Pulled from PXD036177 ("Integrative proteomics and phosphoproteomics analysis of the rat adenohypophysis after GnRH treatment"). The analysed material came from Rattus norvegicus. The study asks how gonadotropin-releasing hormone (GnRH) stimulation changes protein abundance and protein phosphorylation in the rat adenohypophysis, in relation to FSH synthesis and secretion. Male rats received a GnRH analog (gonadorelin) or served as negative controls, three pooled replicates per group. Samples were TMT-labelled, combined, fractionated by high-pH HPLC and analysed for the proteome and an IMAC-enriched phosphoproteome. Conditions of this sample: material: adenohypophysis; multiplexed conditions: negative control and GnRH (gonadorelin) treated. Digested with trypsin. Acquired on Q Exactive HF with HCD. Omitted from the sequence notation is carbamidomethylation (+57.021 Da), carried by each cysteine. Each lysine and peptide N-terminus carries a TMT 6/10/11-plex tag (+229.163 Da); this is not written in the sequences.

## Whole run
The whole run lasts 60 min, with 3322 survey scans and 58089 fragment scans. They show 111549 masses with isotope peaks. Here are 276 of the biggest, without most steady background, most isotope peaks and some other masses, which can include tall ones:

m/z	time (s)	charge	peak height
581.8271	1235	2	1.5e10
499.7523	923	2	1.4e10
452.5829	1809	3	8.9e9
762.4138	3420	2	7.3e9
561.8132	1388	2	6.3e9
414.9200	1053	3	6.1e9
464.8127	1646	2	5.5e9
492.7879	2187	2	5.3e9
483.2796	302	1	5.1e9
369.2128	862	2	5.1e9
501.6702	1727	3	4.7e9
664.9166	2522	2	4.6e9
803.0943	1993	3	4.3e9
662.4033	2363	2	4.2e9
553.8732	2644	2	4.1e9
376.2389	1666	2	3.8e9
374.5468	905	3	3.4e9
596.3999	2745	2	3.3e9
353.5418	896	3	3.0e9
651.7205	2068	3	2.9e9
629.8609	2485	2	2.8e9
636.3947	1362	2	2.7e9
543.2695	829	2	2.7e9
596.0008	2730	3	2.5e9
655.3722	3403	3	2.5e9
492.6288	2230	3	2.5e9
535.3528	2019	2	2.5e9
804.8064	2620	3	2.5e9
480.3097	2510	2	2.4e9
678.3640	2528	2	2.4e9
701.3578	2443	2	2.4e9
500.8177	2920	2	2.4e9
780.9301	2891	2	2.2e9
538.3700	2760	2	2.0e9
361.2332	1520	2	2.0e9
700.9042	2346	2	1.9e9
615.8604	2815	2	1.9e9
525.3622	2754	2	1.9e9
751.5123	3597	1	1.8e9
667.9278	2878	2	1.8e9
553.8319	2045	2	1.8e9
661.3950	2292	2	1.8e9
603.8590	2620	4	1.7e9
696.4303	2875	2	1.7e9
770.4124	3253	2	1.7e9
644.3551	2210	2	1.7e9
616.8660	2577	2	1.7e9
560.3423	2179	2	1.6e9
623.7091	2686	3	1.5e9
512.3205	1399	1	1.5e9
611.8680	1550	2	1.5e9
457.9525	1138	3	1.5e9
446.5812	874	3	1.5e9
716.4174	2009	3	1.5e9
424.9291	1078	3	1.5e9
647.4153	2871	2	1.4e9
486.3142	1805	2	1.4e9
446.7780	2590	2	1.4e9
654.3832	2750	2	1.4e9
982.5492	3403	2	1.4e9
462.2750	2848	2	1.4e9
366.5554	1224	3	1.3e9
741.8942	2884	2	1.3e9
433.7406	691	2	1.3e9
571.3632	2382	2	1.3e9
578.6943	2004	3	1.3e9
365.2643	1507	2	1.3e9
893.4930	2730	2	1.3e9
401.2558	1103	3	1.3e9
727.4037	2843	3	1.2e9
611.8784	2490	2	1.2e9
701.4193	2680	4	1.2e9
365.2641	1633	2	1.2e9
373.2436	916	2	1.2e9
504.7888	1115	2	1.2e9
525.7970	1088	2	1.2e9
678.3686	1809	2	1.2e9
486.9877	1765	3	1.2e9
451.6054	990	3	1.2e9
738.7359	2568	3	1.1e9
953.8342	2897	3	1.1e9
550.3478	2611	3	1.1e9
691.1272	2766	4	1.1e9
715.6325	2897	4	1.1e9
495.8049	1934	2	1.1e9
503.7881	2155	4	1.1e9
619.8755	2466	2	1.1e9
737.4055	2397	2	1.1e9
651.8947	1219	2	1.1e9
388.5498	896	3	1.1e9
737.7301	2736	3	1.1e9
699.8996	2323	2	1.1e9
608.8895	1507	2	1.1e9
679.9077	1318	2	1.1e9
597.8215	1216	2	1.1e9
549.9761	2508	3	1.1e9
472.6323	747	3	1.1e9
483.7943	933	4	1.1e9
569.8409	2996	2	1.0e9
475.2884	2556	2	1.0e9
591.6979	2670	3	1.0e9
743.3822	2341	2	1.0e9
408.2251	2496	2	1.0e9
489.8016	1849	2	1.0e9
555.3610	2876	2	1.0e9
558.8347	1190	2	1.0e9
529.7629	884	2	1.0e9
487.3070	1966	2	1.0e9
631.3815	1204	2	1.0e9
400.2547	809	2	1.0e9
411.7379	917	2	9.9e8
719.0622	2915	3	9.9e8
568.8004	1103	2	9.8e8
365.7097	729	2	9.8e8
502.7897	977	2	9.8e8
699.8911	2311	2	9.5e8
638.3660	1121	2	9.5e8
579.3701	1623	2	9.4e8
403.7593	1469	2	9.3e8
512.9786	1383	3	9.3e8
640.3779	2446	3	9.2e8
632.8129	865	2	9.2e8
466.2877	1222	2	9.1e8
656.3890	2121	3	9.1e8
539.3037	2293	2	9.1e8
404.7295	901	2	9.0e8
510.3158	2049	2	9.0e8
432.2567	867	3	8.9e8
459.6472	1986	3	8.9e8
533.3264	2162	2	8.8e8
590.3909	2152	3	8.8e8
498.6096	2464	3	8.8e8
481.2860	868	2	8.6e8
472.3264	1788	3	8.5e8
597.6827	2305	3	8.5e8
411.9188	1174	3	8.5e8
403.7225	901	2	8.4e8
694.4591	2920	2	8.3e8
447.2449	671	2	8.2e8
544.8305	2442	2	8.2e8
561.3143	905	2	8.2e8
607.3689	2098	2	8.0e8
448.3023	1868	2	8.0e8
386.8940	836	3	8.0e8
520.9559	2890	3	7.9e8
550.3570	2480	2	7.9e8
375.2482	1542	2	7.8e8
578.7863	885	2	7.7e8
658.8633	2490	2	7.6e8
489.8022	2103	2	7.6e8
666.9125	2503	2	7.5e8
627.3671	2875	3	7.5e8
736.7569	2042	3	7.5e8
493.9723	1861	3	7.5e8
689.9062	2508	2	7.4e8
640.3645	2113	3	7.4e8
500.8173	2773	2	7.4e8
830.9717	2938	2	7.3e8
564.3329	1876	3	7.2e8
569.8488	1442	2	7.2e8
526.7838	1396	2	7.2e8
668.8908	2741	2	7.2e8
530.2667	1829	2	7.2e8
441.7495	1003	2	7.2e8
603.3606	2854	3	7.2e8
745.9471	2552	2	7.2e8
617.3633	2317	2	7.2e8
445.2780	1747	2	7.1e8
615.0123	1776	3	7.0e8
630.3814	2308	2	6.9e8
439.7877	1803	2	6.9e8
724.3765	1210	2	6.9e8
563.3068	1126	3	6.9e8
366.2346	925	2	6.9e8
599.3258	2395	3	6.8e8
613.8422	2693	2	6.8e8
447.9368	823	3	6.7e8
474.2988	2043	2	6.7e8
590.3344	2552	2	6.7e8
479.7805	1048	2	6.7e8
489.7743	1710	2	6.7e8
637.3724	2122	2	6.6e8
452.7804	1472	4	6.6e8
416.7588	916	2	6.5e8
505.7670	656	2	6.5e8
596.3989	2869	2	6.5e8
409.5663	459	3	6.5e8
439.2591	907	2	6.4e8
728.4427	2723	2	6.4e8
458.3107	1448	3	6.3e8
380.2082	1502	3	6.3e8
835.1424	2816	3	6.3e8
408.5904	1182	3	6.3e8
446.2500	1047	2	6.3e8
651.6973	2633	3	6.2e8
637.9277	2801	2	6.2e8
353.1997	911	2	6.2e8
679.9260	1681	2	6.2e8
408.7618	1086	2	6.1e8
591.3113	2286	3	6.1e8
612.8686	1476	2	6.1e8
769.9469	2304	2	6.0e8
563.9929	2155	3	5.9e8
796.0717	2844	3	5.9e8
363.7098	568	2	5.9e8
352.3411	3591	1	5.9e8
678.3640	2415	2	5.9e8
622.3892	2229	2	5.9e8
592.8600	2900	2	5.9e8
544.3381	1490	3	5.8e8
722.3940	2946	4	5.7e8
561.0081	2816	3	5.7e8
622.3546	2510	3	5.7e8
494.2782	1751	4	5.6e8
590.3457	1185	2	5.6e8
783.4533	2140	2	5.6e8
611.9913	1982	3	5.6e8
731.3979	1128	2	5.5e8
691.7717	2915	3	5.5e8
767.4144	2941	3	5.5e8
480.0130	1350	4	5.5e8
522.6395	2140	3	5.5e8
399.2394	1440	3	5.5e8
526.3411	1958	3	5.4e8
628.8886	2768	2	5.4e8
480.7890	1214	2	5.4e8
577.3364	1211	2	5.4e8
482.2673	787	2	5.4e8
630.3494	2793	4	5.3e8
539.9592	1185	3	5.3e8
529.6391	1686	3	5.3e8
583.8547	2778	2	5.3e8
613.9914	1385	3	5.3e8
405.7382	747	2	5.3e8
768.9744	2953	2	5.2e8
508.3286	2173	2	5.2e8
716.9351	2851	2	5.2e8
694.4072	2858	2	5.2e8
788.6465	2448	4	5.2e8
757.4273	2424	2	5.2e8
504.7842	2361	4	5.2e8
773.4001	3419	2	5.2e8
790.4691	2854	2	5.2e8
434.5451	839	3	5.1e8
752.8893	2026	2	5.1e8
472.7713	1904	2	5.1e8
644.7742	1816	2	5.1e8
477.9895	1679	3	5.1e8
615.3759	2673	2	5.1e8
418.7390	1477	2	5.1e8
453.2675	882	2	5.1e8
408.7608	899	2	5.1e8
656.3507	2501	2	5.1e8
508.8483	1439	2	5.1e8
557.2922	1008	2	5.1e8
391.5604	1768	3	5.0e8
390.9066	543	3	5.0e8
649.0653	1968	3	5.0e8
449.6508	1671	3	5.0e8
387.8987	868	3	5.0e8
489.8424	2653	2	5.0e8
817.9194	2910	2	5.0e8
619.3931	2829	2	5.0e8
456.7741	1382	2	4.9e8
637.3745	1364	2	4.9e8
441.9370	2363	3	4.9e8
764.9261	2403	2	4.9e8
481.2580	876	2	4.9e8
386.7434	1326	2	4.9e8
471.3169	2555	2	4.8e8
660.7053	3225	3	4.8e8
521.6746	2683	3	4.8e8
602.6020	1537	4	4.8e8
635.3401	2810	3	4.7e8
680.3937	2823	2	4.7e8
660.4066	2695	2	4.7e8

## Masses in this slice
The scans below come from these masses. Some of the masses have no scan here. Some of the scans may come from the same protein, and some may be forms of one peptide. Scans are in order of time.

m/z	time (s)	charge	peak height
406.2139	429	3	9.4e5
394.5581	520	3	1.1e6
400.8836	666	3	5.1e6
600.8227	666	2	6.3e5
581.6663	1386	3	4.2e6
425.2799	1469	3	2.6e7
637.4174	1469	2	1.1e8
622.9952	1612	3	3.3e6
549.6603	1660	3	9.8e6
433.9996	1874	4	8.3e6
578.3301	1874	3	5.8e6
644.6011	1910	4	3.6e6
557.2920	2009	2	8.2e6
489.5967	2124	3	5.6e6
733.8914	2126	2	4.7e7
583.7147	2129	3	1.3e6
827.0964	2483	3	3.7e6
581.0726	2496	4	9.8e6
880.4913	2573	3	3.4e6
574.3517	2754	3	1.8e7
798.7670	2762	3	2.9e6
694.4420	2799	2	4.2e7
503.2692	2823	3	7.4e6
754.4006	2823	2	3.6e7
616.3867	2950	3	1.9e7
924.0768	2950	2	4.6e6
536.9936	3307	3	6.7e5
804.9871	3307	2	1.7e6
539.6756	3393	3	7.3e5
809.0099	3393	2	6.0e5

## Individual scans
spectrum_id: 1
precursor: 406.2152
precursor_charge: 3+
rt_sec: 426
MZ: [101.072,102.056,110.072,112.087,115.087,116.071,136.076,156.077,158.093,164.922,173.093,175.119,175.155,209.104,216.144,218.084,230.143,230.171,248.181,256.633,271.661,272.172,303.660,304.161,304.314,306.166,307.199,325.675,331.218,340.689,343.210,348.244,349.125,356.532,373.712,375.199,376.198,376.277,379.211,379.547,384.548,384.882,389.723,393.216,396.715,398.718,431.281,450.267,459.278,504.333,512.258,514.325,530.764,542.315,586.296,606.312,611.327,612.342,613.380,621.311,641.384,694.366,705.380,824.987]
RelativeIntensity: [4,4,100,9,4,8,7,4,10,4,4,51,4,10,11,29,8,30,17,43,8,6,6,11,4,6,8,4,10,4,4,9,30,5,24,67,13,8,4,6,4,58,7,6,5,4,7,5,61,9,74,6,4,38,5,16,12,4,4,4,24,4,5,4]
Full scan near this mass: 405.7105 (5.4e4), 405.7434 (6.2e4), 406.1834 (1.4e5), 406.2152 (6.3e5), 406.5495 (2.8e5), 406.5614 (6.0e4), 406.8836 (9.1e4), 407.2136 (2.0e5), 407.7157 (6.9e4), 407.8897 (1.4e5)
Suggested sequence: TQM[Oxidation]VHAER, probability 99%
Ion assignments:
* 175.119 = y1 +R
* 304.161 = y2 +E
* 375.199 = y3 +A
* 512.258 = y4 +H
* 256.633 = y4²⁺
* 611.327 = y5 +V
* 306.166 = y5²⁺
* 331.218 = b1 +T
* 459.278 = b2 +Q
* 606.312 = b3 +M[Oxidation]
* 705.380 = b4 +V
* 158.093 = y1-NH3
* 694.366 = y6-CH4SO
* 542.315 = b3-CH4SO
* 641.384 = b4-CH4SO
* 431.281 = a2
* 384.882 = parent-CH4SO³⁺
* 209.104 = int(HA)
* 101.072 = Imm-Q
* 102.056 = Imm-E
* 110.072 = Imm-H
* 112.087 = Imm-R-NH3
* 230.171 = cleaved tag

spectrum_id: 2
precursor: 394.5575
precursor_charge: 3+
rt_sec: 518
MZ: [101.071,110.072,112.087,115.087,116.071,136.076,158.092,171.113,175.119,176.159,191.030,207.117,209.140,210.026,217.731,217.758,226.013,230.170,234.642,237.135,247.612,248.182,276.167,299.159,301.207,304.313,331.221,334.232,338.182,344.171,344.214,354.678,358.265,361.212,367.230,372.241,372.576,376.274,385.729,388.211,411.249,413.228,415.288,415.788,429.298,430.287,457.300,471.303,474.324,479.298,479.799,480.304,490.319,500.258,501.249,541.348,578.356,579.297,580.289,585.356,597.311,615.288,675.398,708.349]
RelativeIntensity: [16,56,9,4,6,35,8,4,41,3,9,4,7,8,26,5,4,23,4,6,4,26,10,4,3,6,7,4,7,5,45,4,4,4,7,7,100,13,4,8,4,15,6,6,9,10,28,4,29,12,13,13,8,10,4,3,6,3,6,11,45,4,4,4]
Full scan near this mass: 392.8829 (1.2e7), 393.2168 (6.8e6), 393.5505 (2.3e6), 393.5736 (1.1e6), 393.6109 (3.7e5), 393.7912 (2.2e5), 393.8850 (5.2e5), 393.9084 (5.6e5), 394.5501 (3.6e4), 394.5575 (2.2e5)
Suggested sequence: NLQPSHTR, probability 99%
Ion assignments:
* 175.119 = y1 +R
* 276.167 = y2 +T
* 413.228 = y3 +H
* 207.117 = y3²⁺
* 500.258 = y4 +S
* 597.311 = y5 +P
* 299.159 = y5²⁺
* 344.214 = b1 +N
* 457.300 = b2 +L
* 585.356 = b3 +Q
* 158.092 = y1-NH3
* 579.297 = y5-H2O
* 580.289 = y5-NH3
* 708.349 = y6-NH3
* 354.678 = y6-NH3²⁺
* 429.298 = a2
* 101.071 = Imm-Q
* 110.072 = Imm-H
* 112.087 = Imm-R-NH3
* 230.170 = cleaved tag

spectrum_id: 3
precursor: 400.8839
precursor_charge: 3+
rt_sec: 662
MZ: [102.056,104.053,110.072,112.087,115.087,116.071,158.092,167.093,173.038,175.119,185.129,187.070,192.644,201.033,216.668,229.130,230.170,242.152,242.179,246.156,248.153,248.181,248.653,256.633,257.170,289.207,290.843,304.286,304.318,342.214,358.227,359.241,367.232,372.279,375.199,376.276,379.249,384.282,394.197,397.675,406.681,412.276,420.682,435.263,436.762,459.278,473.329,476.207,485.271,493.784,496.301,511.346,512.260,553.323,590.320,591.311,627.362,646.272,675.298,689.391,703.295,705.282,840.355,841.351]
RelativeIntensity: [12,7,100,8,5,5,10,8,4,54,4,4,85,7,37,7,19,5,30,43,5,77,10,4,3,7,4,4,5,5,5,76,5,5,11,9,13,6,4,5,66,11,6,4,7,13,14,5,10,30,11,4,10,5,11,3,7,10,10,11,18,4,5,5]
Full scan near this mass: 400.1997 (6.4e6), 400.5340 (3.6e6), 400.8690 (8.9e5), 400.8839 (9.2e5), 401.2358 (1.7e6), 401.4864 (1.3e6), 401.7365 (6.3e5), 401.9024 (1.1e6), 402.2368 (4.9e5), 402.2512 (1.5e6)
Relative to scan 1, this peptide measures about 15.99 Da lighter. The peaks in common include that scan's b2, y1, y3, y4 and y4²⁺. Shifted by that mass: that scan's b3 to 590.320, b4 to 689.391.
Suggested sequence: TQMVHAER, probability 90%; or TQMVHEAR, probability 5%
Ion assignments for the leading candidate:
* 175.119 = y1 +R
* 375.199 = y3 +AE
* 512.260 = y4 +H
* 256.633 = y4²⁺
* 459.278 = b2 +TQ
* 590.320 = b3 +M
* 689.391 = b4 +V
* 158.092 = y1-NH3
* 102.056 = Imm-E
* 104.053 = Imm-M
* 110.072 = Imm-H
* 112.087 = Imm-R-NH3
* 230.170 = cleaved tag

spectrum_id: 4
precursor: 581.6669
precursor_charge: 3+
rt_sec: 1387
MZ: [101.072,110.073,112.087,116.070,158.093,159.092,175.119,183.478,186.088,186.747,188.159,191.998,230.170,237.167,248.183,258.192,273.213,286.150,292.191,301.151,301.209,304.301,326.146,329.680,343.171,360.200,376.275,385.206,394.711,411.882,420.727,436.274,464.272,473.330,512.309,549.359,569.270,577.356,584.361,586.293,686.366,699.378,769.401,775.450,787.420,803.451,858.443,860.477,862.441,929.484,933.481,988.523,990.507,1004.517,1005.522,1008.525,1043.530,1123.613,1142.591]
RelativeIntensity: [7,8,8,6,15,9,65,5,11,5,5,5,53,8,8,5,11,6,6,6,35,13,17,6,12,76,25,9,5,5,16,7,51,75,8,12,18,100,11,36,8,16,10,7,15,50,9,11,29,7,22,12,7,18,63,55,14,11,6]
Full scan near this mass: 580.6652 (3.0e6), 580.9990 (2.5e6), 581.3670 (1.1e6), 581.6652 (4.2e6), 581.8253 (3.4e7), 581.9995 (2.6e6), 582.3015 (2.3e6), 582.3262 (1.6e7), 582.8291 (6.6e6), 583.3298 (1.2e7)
Suggested sequence: NQDVTAANVQPK, probability 99%
Ion assignments:
* 376.275 = y1 +K
* 473.330 = y2 +P
* 237.167 = y2²⁺
* 686.366 = b4
* 787.420 = b5 +T
* 858.443 = b6 +A
* 929.484 = b7 +A
* 1043.530 = b8 +N
* 1142.591 = b9 +V
* 584.361 = y3-NH3
* 769.401 = b5-H2O
* 101.072 = Imm-Q
* 230.170 = cleaved tag

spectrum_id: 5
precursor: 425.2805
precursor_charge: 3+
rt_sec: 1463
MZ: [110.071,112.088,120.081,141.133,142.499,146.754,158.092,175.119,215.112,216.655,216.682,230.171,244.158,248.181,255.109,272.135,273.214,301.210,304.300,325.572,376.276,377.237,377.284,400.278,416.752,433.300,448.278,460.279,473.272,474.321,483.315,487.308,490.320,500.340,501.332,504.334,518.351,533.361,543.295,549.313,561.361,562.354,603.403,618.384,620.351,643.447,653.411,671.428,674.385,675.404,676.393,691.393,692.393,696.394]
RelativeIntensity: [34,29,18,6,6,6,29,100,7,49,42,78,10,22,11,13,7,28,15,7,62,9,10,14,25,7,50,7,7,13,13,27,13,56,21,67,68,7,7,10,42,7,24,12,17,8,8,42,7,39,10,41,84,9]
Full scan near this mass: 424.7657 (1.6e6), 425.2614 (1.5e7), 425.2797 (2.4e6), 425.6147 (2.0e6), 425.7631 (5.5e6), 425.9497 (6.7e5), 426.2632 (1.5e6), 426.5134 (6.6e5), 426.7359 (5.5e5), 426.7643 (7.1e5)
Suggested sequence: AVSAIVQK, probability 99%
Ion assignments:
* 376.276 = y1 +K
* 504.334 = y2 +Q
* 603.403 = y3 +V
* 301.210 = b1 +A
* 400.278 = b2 +V
* 487.308 = b3 +S
* 671.428 = b5 +AI
* 244.158 = y2-NH3²⁺
* 273.214 = a1
* 230.171 = cleaved tag

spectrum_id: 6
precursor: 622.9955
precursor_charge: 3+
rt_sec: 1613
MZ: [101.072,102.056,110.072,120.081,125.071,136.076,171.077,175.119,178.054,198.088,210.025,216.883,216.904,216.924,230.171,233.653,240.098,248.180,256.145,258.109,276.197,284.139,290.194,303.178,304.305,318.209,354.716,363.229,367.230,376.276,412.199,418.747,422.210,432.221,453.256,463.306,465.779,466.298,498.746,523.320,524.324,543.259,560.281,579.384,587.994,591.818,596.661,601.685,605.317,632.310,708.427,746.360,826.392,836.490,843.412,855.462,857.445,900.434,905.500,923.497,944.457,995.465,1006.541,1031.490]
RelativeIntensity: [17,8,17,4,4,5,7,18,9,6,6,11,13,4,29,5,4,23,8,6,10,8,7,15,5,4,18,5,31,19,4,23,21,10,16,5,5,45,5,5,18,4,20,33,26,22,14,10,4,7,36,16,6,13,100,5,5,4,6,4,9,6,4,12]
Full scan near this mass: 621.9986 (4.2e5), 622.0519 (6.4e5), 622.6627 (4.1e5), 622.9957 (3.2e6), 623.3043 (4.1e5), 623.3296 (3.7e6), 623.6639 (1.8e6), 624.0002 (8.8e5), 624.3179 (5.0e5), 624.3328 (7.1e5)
Suggested sequence: HVLEQSTPWQEQR, probability 99%
Ion assignments:
* 175.119 = y1 +R
* 303.178 = y2 +Q
* 432.221 = y3 +E
* 560.281 = y4 +Q
* 746.360 = y5 +W
* 843.412 = y6 +P
* 422.210 = y6²⁺
* 944.457 = y7 +T
* 1031.490 = y8 +S
* 367.230 = b1 +H
* 466.298 = b2 +V
* 233.653 = b2²⁺
* 579.384 = b3 +L
* 290.194 = b3²⁺
* 708.427 = b4 +E
* 354.716 = b4²⁺
* 836.490 = b5 +Q
* 418.747 = b5²⁺
* 543.259 = y4-NH3
* 826.392 = y6-NH3
* 905.500 = b6-H2O
* 453.256 = b6-H2O²⁺
* 240.098 = int(EQ-H2O)
* 256.145 = int(PW-CO)
* 258.109 = int(EQ)
* 284.139 = int(PW)
* 412.199 = int(PWQ)
* 101.072 = Imm-Q
* 102.056 = Imm-E
* 110.072 = Imm-H
* 230.171 = cleaved tag

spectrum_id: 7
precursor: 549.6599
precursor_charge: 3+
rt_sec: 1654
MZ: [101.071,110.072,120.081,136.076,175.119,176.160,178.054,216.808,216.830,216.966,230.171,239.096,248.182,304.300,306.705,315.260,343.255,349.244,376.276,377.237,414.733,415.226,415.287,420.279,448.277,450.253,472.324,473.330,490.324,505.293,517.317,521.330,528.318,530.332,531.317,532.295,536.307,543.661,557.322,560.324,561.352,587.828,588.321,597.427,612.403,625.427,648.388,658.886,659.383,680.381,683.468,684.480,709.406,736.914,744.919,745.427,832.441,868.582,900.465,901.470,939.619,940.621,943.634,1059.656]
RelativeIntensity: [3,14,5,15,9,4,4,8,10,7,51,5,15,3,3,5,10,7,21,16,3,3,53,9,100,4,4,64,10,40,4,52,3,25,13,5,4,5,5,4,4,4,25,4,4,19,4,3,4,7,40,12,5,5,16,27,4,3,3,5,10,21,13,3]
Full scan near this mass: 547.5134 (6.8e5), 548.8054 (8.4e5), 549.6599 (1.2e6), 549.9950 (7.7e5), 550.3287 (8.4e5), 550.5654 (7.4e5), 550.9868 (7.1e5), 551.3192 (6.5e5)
Suggested sequence: TQEPFSVRPK, probability 99%
Ion assignments:
* 376.276 = y1 +K
* 473.330 = y2 +P
* 1059.656 = y7
* 530.332 = y7²⁺
* 658.886 = y9²⁺ +QE
* 588.321 = b3 +TQE
* 832.441 = b5 +PF
* 587.828 = b8²⁺ +SVR
* 612.403 = y3-NH3
* 306.705 = y3-NH3²⁺
* 521.330 = y7-H2O²⁺
* 901.470 = b6-H2O
* 560.324 = a3
* 543.661 = parent-H2O³⁺
* 101.071 = Imm-Q
* 120.081 = Imm-F
* 230.171 = cleaved tag
* 659.383 = y9²⁺ iso1

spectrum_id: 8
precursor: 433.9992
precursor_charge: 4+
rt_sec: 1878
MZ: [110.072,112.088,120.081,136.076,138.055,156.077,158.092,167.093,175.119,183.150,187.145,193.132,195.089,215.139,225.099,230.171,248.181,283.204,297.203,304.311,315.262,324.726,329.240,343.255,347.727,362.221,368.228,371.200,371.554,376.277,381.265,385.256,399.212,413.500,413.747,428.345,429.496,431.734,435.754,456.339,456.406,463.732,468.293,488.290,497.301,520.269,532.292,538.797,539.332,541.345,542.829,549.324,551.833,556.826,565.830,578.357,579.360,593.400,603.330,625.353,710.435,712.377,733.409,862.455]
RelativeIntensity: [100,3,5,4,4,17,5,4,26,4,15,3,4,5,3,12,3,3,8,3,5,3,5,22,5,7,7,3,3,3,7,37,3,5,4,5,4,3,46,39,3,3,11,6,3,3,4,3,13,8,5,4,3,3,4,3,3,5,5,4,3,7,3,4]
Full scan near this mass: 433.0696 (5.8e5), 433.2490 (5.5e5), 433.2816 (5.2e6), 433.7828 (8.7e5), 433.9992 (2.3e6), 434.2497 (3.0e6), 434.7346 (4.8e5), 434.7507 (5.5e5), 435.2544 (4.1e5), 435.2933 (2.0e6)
Suggested sequence: LLHTLEGHAM[Oxidation]PIR, probability 99%
Ion assignments:
* 175.119 = y1 +R
* 385.256 = y3 +PI
* 193.132 = y3²⁺
* 532.292 = y4 +M[Oxidation]
* 603.330 = y5 +A
* 399.212 = y7²⁺ +GH
* 463.732 = y8²⁺ +E
* 520.269 = y9²⁺ +L
* 343.255 = b1 +L
* 456.339 = b2 +L
* 593.400 = b3 +H
* 297.203 = b3²⁺
* 347.727 = b4²⁺ +T
* 497.301 = b7²⁺ +LEG
* 565.830 = b8²⁺ +H
* 158.092 = y1-NH3
* 368.228 = y3-NH3
* 468.293 = y4-CH4SO
* 539.332 = y5-CH4SO
* 733.409 = y7-CH4SO
* 862.455 = y8-CH4SO
* 488.290 = b7-H2O²⁺
* 556.826 = b8-H2O²⁺
* 315.262 = a1
* 428.345 = a2
* 429.496 = parent-H2O⁴⁺
* 167.093 = int(GH-CO)
* 187.145 = int(TL-CO)
* 195.089 = int(GH)
* 215.139 = int(TL)
* 110.072 = Imm-H
* 112.088 = Imm-R-NH3
* 230.171 = cleaved tag

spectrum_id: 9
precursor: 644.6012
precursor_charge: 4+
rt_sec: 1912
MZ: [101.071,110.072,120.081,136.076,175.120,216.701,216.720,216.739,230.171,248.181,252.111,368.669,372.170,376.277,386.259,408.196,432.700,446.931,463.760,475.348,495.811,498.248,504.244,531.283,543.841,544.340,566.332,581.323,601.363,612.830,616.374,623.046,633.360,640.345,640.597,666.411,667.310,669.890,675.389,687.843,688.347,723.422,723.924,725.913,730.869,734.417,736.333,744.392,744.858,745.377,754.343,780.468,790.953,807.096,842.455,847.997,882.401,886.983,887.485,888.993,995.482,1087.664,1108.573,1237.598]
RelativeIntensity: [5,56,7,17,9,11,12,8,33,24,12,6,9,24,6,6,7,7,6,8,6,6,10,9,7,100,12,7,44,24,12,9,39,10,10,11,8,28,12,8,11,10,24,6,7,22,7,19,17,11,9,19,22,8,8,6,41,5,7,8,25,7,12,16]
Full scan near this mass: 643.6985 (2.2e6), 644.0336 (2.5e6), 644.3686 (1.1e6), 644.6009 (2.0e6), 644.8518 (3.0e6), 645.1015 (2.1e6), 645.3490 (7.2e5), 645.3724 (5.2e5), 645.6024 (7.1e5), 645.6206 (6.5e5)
Suggested sequence: NCYSQLLEHNPKPCK, probability 99%
Ion assignments:
* 376.277 = y1 +K
* 633.360 = y3 +PC
* 495.811 = y4²⁺ +K
* 1087.664 = y5 +P
* 544.340 = y5²⁺
* 601.363 = y6²⁺ +N
* 669.890 = y7²⁺ +H
* 446.931 = y7³⁺
* 734.417 = y8²⁺ +E
* 790.953 = y9²⁺ +L
* 504.244 = b2 +NC
* 667.310 = b3 +Y
* 754.343 = b4 +S
* 882.401 = b5 +Q
* 995.482 = b6 +L
* 1108.573 = b7 +L
* 1237.598 = b8 +E
* 687.843 = b9²⁺ +H
* 744.858 = b10²⁺ +N
* 736.333 = b4-H2O
* 640.345 = parent-NH3⁴⁺
* 252.111 = int(HN)
* 666.411 = int(NPKP)
* 101.071 = Imm-Q
* 110.072 = Imm-H
* 136.076 = Imm-Y
* 230.171 = cleaved tag
* 640.597 = parent-NH3⁴⁺ iso1
* 688.347 = b9²⁺ iso1

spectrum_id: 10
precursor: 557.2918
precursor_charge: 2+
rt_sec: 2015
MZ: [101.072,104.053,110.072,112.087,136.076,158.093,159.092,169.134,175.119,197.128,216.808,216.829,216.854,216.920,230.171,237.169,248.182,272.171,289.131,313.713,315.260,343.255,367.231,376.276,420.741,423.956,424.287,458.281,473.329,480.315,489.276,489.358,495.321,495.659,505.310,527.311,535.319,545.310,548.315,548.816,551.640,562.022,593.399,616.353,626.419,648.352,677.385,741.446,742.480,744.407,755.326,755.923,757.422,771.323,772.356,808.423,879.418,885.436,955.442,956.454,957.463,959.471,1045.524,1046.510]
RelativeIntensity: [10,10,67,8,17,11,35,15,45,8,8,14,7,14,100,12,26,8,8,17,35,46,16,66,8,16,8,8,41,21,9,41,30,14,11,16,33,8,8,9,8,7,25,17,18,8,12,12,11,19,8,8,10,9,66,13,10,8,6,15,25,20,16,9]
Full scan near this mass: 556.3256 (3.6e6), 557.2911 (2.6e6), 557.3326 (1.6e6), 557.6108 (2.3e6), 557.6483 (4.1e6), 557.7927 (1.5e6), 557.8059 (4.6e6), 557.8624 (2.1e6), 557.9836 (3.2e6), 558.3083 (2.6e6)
Suggested sequence: LGGYGMMR, probability 98%
Ion assignments:
* 175.119 = y1 +R
* 771.323 = y7
* 343.255 = b1 +L
* 677.385 = b5
* 808.423 = b6 +M
* 158.093 = y1-NH3
* 289.131 = y2-NH3
* 315.260 = a1
* 104.053 = Imm-M
* 112.087 = Imm-R-NH3
* 136.076 = Imm-Y
* 230.171 = cleaved tag
Probable co-eluting peptide: EVSAQWDHLK [z=3] - y1 376.276, b2 458.281, y2 489.358, b4 616.353, y3 626.419, y4 741.446, b5 744.407, b7 1045.524

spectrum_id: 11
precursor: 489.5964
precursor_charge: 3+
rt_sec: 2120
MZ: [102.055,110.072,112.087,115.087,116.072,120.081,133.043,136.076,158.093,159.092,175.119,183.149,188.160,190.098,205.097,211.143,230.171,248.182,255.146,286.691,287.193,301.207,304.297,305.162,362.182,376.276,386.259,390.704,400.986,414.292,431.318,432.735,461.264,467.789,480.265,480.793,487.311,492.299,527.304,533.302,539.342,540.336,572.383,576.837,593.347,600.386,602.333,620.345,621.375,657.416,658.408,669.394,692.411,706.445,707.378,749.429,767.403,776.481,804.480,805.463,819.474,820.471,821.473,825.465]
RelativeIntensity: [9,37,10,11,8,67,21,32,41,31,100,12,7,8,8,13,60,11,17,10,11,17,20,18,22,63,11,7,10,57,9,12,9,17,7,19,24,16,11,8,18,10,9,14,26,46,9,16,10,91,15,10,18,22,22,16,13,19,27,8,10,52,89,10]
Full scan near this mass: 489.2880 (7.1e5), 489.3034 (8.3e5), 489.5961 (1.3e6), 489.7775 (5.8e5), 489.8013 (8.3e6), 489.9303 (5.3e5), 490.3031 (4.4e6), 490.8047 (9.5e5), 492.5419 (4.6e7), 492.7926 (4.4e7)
Suggested sequence: ALWCSEDK, probability 98%
Ion assignments:
* 376.276 = y1 +K
* 620.345 = y3 +ED
* 707.378 = y4 +S
* 301.207 = b1 +A
* 414.292 = b2 +L
* 602.333 = y3-H2O
* 102.055 = Imm-E
* 133.043 = Imm-C(cam)
* 159.092 = Imm-W
* 230.171 = cleaved tag

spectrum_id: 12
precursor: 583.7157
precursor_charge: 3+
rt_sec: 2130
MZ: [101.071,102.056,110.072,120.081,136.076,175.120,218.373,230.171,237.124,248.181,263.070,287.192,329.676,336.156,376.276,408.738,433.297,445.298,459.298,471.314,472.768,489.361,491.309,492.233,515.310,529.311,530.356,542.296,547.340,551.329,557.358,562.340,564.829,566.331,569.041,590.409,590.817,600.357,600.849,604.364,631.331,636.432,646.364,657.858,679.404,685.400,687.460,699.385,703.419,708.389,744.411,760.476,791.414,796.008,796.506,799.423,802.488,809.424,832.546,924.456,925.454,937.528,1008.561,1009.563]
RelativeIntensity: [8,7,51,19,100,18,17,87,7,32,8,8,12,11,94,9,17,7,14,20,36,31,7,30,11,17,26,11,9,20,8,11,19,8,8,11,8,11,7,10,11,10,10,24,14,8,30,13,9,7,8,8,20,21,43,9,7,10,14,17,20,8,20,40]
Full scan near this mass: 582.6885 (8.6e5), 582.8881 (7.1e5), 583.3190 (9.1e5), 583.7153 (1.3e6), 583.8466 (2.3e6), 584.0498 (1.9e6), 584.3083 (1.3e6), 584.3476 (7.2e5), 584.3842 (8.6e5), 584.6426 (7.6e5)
Suggested sequence: TTQKPVFLK, probability 95%
Ion assignments:
* 376.276 = y1 +K
* 489.361 = y2 +L
* 636.432 = y3 +F
* 832.546 = y5 +PV
* 459.298 = b4²⁺
* 557.358 = b6²⁺ +PV
* 101.071 = Imm-Q
* 120.081 = Imm-F
* 230.171 = cleaved tag

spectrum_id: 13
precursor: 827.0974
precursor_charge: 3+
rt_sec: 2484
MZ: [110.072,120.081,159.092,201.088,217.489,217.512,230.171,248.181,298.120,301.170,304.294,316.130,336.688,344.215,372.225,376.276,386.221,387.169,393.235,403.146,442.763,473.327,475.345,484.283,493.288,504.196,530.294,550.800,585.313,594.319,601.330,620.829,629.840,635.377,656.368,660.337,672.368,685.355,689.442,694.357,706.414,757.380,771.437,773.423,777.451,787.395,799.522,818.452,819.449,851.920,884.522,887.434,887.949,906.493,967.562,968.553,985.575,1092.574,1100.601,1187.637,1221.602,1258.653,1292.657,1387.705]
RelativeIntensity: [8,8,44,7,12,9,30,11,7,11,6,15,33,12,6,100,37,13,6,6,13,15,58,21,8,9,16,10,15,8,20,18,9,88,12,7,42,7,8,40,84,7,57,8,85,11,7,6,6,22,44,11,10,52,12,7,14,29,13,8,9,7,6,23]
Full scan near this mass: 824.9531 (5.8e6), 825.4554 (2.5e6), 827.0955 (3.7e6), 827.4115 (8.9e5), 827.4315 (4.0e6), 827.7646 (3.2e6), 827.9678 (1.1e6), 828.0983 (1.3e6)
Suggested sequence: YHAAVLTN[Deamidated]SAEWEAACVK, probability 99%
Ion assignments:
* 376.276 = y1 +K
* 475.345 = y2 +V
* 635.377 = y3 +C
* 706.414 = y4 +A
* 777.451 = y5 +A
* 906.493 = y6 +E
* 1092.574 = y7 +W
* 1221.602 = y8 +E
* 1292.657 = y9 +A
* 393.235 = b1 +Y
* 530.294 = b2 +H
* 601.330 = b3 +A
* 301.170 = b3²⁺
* 672.368 = b4 +A
* 336.688 = b4²⁺
* 771.437 = b5 +V
* 386.221 = b5²⁺
* 884.522 = b6 +L
* 442.763 = b6²⁺
* 985.575 = b7 +T
* 493.288 = b7²⁺
* 1100.601 = b8 +N[Deamidated]
* 550.800 = b8²⁺
* 1187.637 = b9 +S
* 594.319 = b9²⁺
* 1258.653 = b10 +A
* 629.840 = b10²⁺
* 1387.705 = b11 +E
* 694.357 = b11²⁺
* 787.395 = b12²⁺ +W
* 851.920 = b13²⁺ +E
* 887.434 = b14²⁺ +A
* 967.562 = b7-H2O
* 484.283 = b7-H2O²⁺
* 585.313 = b9-H2O²⁺
* 620.829 = b10-H2O²⁺
* 685.355 = b11-H2O²⁺
* 201.088 = int(AE)
* 298.120 = int(EW-H2O)
* 316.130 = int(EW)
* 387.169 = int(AEW)
* 403.146 = int(N[Deamidated]SAE)
* 110.072 = Imm-H
* 159.092 = Imm-W
* 230.171 = cleaved tag

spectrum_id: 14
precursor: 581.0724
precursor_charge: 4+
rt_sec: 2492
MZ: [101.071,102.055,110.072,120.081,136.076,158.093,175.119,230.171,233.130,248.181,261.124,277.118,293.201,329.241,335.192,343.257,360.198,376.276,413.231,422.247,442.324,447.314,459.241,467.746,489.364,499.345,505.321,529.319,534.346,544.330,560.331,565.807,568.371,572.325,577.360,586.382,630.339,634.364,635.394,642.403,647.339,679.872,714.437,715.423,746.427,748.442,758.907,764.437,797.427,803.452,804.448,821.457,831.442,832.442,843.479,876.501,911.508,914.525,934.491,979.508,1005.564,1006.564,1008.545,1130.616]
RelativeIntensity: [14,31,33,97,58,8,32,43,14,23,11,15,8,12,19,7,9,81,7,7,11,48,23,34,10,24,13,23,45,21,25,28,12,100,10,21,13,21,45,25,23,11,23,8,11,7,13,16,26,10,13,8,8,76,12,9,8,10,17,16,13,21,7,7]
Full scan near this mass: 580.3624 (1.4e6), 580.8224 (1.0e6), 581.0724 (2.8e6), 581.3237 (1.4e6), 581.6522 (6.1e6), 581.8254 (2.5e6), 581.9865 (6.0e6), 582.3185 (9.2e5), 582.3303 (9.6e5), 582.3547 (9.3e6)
Suggested sequence: VLGSQEALYPVHYEEK via the M+1 peak, probability 99%
Ion assignments:
* 376.276 = y1 +K
* 505.321 = y2 +E
* 634.364 = y3 +E
* 797.427 = y4 +Y
* 934.491 = y5 +H
* 467.746 = y5²⁺
* 1130.616 = y7 +PV
* 565.807 = y7²⁺
* 647.339 = y8²⁺ +Y
* 329.241 = b1 +V
* 442.324 = b2 +L
* 499.345 = b3 +G
* 586.382 = b4 +S
* 714.437 = b5 +Q
* 843.479 = b6 +E
* 914.525 = b7 +A
* 568.371 = b4-H2O
* 101.071 = Imm-Q
* 102.055 = Imm-E
* 110.072 = Imm-H
* 136.076 = Imm-Y
* 230.171 = cleaved tag

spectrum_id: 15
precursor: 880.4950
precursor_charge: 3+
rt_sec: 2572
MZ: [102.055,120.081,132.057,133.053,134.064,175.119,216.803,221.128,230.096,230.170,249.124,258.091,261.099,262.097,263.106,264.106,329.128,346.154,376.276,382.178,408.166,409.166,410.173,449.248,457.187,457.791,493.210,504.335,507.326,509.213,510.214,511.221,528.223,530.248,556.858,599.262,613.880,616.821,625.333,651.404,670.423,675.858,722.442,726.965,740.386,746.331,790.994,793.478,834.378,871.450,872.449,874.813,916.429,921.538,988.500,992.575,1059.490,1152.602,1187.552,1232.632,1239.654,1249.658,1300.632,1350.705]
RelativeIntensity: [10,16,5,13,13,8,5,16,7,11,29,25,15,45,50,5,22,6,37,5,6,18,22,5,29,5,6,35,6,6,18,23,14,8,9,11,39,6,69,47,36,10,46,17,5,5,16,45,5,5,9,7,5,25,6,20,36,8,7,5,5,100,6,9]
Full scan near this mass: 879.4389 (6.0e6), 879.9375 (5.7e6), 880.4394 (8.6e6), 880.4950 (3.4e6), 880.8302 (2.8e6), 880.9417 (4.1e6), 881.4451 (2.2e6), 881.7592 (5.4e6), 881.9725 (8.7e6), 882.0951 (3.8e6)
Suggested sequence: TKPEVVNILQPQTTMNPDR, probability 99%
Ion assignments:
* 175.119 = y1 +R
* 834.378 = y7
* 1059.490 = y9 +PQ
* 530.248 = y9²⁺
* 1187.552 = y10 +Q
* 1300.632 = y11 +L
* 457.791 = b4²⁺
* 507.326 = b5²⁺ +V
* 556.858 = b6²⁺ +V
* 613.880 = b7²⁺ +N
* 670.423 = b8²⁺ +I
* 726.965 = b9²⁺ +L
* 790.994 = b10²⁺ +Q
* 874.813 = parent-NH3³⁺
* 102.055 = Imm-E
* 230.170 = cleaved tag

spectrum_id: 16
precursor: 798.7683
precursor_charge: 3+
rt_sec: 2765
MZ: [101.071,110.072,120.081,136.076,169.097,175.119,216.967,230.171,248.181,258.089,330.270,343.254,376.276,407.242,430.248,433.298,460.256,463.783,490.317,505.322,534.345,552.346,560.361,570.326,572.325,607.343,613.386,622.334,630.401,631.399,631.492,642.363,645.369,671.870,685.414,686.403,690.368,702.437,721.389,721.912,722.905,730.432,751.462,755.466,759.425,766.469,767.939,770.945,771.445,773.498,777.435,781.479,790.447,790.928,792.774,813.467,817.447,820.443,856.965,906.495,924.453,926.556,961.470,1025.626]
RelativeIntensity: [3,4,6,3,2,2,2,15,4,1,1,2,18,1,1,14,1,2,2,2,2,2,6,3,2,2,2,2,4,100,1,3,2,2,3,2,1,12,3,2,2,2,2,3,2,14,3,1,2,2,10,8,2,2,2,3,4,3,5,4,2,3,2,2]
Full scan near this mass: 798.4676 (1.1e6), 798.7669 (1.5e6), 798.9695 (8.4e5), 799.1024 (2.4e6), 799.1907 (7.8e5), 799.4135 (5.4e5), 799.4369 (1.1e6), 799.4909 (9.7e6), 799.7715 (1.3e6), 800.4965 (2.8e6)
Suggested sequence: DQVLQLVYENGSPCPSK via the M+2 peak, probability 65%; or DQVLQLVYEN[Deamidated]GSPCPSK via the M+1 peak, probability 10%; or something else, probability 25%
Ion assignments for the leading candidate:
* 376.276 = y1 +K
* 560.361 = y3 +PS
* 817.447 = y5 +PC
* 572.325 = b3 +DQV
* 685.414 = b4 +L
* 813.467 = b5 +Q
* 926.556 = b6 +L
* 1025.626 = b7 +V
* 101.071 = Imm-Q
* 136.076 = Imm-Y
* 230.171 = cleaved tag

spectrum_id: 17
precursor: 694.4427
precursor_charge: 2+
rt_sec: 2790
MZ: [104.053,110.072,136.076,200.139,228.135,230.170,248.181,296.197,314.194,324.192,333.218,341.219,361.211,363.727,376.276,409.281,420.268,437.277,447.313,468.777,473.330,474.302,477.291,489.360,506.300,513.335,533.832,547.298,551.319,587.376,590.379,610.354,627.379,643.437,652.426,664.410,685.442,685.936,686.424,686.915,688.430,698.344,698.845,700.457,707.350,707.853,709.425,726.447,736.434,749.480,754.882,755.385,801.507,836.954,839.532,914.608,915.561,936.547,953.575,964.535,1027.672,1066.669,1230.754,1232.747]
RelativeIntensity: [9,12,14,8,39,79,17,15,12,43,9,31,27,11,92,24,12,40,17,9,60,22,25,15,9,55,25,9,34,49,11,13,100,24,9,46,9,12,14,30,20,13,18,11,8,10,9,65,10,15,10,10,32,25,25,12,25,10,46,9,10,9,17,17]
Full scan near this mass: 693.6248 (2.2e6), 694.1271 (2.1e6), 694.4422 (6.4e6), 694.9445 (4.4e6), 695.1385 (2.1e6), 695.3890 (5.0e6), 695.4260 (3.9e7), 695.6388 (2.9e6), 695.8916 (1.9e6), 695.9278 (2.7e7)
Suggested sequence: MLLTINPK, probability 99%
Ion assignments:
* 376.276 = y1 +K
* 473.330 = y2 +P
* 700.457 = y4 +IN
* 1027.672 = y7 +LLT
* 361.211 = b1 +M
* 474.302 = b2 +L
* 587.376 = b3 +L
* 688.430 = b4 +T
* 801.507 = b5 +I
* 915.561 = b6 +N
* 333.218 = a1
* 685.442 = parent-H2O²⁺
* 685.936 = parent-NH3²⁺
* 104.053 = Imm-M
* 230.170 = cleaved tag

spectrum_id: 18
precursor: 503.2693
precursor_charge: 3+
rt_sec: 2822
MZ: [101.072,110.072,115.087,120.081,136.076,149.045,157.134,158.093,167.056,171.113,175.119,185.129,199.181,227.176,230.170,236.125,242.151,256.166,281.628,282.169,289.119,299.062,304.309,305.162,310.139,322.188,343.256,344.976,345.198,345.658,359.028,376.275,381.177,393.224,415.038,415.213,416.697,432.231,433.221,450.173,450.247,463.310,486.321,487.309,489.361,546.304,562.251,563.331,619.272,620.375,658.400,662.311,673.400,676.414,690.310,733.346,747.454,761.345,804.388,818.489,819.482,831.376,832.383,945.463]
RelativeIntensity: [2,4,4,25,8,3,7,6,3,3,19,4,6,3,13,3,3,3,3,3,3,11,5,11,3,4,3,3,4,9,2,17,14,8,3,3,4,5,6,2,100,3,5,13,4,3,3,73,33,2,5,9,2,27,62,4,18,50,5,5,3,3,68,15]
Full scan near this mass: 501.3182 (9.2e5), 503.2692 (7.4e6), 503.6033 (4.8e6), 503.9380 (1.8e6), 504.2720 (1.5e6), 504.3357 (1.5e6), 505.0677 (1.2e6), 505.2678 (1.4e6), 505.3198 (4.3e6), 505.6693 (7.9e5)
Suggested sequence: DCGGAAAILGAFR, probability 99%
Ion assignments:
* 175.119 = y1 +R
* 322.188 = y2 +F
* 393.224 = y3 +A
* 450.247 = y4 +G
* 563.331 = y5 +L
* 282.169 = y5²⁺
* 676.414 = y6 +I
* 747.454 = y7 +A
* 818.489 = y8 +A
* 345.198 = b1 +D
* 562.251 = b3 +CG
* 619.272 = b4 +G
* 690.310 = b5 +A
* 761.345 = b6 +A
* 832.383 = b7 +A
* 945.463 = b8 +I
* 158.093 = y1-NH3
* 305.162 = y2-NH3
* 433.221 = y4-NH3
* 546.304 = y5-NH3
* 662.311 = a5
* 804.388 = a7
* 157.134 = int(AI-CO)
* 171.113 = int(LG)
* 185.129 = int(AI)
* 199.181 = int(IL-CO)
* 227.176 = int(IL)
* 242.151 = int(LGA)
* 256.166 = int(AAI)
* 120.081 = Imm-F
* 230.170 = cleaved tag

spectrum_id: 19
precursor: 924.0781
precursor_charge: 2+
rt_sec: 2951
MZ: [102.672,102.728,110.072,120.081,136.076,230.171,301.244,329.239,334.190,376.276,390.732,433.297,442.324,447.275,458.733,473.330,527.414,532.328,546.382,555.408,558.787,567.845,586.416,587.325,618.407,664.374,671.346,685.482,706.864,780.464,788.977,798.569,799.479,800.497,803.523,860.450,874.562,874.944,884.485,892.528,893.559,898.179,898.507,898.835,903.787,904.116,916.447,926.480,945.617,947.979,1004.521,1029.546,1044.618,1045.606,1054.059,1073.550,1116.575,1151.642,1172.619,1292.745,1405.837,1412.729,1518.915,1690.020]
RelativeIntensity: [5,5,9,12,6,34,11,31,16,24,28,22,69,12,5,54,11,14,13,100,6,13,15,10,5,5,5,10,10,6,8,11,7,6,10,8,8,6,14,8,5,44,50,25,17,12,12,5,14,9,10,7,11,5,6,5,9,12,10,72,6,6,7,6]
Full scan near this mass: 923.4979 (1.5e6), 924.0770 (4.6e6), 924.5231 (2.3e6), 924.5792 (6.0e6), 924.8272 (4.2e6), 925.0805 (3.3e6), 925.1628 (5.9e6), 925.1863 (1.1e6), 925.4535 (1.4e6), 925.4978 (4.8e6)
Suggested sequence: VLIPSYAAGSIIGK, probability 99%
Ion assignments:
* 376.276 = y1 +K
* 433.297 = y2 +G
* 546.382 = y3 +I
* 803.523 = y6 +GSI
* 874.562 = y7 +A
* 1292.745 = y11
* 1405.837 = y12 +I
* 1518.915 = y13 +L
* 329.239 = b1 +V
* 442.324 = b2 +L
* 555.408 = b3 +I
* 301.244 = a1
* 527.414 = a3
* 136.076 = Imm-Y
* 230.171 = cleaved tag

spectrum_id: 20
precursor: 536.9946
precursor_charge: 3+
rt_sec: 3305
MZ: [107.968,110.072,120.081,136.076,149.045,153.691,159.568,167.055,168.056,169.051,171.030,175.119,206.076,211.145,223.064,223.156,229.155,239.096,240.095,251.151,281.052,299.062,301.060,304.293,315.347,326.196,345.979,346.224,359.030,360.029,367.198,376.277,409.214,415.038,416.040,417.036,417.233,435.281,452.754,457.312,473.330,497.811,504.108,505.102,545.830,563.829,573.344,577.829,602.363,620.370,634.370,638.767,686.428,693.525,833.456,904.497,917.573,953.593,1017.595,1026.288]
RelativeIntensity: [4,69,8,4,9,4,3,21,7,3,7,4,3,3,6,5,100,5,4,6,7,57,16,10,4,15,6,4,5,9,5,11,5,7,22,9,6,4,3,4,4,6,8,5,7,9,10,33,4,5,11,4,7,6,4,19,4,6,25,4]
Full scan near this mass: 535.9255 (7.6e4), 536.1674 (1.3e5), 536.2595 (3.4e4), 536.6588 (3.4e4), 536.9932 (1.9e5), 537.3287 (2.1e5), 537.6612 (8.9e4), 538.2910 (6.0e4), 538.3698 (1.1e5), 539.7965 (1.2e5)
Suggested sequence: ELTLM[Oxidation]ALHIIPL, probability 99%
Ion assignments:
* 229.155 = y2 +PL
* 573.344 = b3 +ELT
* 686.428 = b4 +L
* 833.456 = b5 +M[Oxidation]
* 904.497 = b6 +A
* 1017.595 = b7 +L
* 577.829 = b8²⁺ +H
* 634.370 = b9²⁺ +I
* 211.145 = y2-H2O
* 953.593 = b7-CH4SO
* 223.156 = int(LH-CO)
* 251.151 = int(LH)
* 110.072 = Imm-H

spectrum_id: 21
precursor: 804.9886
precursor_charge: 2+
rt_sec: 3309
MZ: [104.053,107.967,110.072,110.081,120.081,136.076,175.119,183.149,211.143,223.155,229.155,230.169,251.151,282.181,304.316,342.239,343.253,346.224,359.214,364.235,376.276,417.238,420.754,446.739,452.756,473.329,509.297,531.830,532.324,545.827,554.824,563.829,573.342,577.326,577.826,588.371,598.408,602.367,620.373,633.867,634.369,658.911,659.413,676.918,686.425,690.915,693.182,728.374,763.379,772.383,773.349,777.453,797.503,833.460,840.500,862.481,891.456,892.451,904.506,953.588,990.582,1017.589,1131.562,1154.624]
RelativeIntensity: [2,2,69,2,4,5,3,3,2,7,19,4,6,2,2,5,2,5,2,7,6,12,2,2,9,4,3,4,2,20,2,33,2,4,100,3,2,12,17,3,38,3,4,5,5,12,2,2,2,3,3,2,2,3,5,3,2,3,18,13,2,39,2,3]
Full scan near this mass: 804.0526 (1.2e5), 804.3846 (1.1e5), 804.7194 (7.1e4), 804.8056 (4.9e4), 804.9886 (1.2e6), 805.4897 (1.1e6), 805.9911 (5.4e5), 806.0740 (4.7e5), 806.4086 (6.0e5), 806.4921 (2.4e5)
Same neutral mass as scan 20, at another charge and at about the same time. Recurring here: that scan's b3, b4, b5, b6, b7, b8²⁺, b9²⁺ and y2.
Suggested sequence: ELTLM[Oxidation]ALHIIPL, probability 99%
Ion assignments:
* 229.155 = y2 +PL
* 342.239 = y3 +I
* 359.214 = b1 +E
* 573.342 = b3 +LT
* 686.425 = b4 +L
* 833.460 = b5 +M[Oxidation]
* 904.506 = b6 +A
* 1017.589 = b7 +L
* 577.826 = b8²⁺ +H
* 634.369 = b9²⁺ +I
* 690.915 = b10²⁺ +I
* 211.143 = y2-H2O
* 840.500 = b6-CH4SO
* 953.588 = b7-CH4SO
* 223.155 = int(LH-CO)
* 251.151 = int(LH)
* 364.235 = int(LHI)
* 104.053 = Imm-M
* 110.072 = Imm-H
* 230.169 = cleaved tag

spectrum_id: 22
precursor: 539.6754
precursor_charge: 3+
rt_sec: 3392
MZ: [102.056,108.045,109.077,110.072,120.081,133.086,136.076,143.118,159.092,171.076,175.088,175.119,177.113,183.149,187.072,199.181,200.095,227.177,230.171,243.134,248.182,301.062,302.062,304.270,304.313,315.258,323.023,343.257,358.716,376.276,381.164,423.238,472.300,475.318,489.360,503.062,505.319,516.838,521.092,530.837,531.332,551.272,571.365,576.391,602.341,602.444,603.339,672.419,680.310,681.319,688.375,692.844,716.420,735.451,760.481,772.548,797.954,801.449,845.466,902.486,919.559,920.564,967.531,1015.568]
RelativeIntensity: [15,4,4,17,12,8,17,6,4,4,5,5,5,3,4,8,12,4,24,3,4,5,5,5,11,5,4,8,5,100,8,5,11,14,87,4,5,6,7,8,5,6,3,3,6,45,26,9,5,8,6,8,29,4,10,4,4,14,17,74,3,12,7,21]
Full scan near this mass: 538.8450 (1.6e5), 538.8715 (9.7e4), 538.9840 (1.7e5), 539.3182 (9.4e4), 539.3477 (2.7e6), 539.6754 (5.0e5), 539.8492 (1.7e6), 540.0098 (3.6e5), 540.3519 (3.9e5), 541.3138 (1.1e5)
Suggested sequence: LEMLEGILLK, probability 99%
Ion assignments:
* 376.276 = y1 +K
* 489.360 = y2 +L
* 602.444 = y3 +L
* 772.548 = y5 +GI
* 343.257 = b1 +L
* 472.300 = b2 +E
* 603.339 = b3 +M
* 716.420 = b4 +L
* 845.466 = b5 +E
* 902.486 = b6 +G
* 1015.568 = b7 +I
* 315.258 = a1
* 187.072 = int(EG)
* 199.181 = int(IL-CO)
* 227.177 = int(IL)
* 243.134 = int(LE)
* 102.056 = Imm-E
* 230.171 = cleaved tag

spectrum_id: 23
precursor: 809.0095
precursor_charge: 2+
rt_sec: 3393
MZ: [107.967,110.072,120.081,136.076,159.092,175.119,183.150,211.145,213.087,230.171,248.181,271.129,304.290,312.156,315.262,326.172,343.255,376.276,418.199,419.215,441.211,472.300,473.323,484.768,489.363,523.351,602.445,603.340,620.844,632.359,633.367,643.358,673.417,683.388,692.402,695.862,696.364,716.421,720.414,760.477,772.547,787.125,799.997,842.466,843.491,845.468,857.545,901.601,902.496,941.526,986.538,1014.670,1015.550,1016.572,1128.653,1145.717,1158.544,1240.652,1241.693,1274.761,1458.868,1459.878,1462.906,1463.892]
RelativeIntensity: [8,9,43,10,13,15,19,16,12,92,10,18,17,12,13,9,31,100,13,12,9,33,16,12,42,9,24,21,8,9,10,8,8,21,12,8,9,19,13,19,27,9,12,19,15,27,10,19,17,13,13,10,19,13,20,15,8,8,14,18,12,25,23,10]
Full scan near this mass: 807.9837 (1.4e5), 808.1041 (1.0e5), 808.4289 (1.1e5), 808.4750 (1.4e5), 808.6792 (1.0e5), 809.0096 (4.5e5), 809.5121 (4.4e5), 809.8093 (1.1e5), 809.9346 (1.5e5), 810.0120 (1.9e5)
Same neutral mass as scan 22, in a different charge state and at about the same time. The peaks in common include that scan's b3, b4, b5, b6, y1, y2, y3 and y5.
Suggested sequence: LEMLEGILLK, probability 99%
Ion assignments:
* 376.276 = y1 +K
* 489.363 = y2 +L
* 602.445 = y3 +L
* 772.547 = y5 +GI
* 901.601 = y6 +E
* 1014.670 = y7 +L
* 1145.717 = y8 +M
* 1274.761 = y9 +E
* 343.255 = b1 +L
* 472.300 = b2 +E
* 603.340 = b3 +M
* 716.421 = b4 +L
* 845.468 = b5 +E
* 902.496 = b6 +G
* 1128.653 = b8 +IL
* 315.262 = a1
* 799.997 = parent-H2O²⁺
* 230.171 = cleaved tag

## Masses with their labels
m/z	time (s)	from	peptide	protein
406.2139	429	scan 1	TQM[Oxidation]VHAER	Dhx58
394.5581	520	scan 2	NLQPSHTR	Mt-nd4
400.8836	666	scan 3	TQMVHAER	Dhx58
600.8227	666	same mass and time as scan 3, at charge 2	TQMVHAER	Dhx58
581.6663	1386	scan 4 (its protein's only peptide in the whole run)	NQDVTAANVQPK	Rbm33 (rests on one peptide)
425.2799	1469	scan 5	AVSAIVQK	a variant or close relative of Nova1
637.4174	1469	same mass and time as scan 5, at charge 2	AVSAIVQK	a variant or close relative of Nova1
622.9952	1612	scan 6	HVLEQSTPWQEQR	Gsdmd
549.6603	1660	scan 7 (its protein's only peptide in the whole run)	TQEPFSVRPK	Rngtt (rests on one peptide)
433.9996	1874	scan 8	LLHTLEGHAM[Oxidation]PIR	Skic8
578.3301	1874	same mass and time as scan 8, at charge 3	LLHTLEGHAM[Oxidation]PIR	Skic8
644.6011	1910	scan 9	NCYSQLLEHNPKPCK	Dhx58
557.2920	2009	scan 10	LGGYGMMR	Mt-nd4
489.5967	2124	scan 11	ALWCSEDK	Strap
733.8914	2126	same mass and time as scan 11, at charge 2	ALWCSEDK	Strap
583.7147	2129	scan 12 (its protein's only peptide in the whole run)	TTQKPVFLK	Igf2r (rests on one peptide)
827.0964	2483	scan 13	YHAAVLTN[Deamidated]SAEWEAACVK	Npepl1
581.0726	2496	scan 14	VLGSQEALYPVHYEEK via the M+1 peak	Maoa
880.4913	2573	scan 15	TKPEVVNILQPQTTMNPDR	a variant or close relative of Nova1
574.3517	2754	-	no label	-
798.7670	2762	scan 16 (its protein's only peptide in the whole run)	DQVLQLVYENGSPCPSK via the M+2 peak (uncertain)	Igf2r, if the peptide is right (rests on one peptide)
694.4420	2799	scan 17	MLLTINPK	Mt-nd4
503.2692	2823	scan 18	DCGGAAAILGAFR	Npepl1
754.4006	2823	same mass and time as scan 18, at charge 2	DCGGAAAILGAFR	Npepl1
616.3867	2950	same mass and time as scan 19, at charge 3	VLIPSYAAGSIIGK	Nova1
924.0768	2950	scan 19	VLIPSYAAGSIIGK	Nova1
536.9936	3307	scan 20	ELTLM[Oxidation]ALHIIPL	Mt-nd4
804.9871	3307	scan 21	ELTLM[Oxidation]ALHIIPL	Mt-nd4
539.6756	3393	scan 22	LEMLEGILLK	Dhx58
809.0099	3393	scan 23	LEMLEGILLK	Dhx58

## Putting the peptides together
- Scans 1, 3, 9, 22 and 23: 3 peptides of RNA helicase (Dhx58, D3ZD46). These scans cover residues 202-216, 318-325 and 351-360 of its 678 residues.
- Scans 2, 10, 17, 20 and 21: 4 peptides of NADH-ubiquinone oxidoreductase chain 4 (Mt-nd4, P05508). These scans cover residues 238-245 and 425-452 of its 459 residues.
- Scans 5, 15 and 19: 3 peptides of RNA-binding protein Nova-1 (Nova1, Q80WA4) or of its close relatives.
- Scans 13 and 18: 2 peptides of Aminopeptidase-like 1 (Npepl1, A0A8I5Y6D5). These scans cover residues 283-295 and 424-441 of its 566 residues.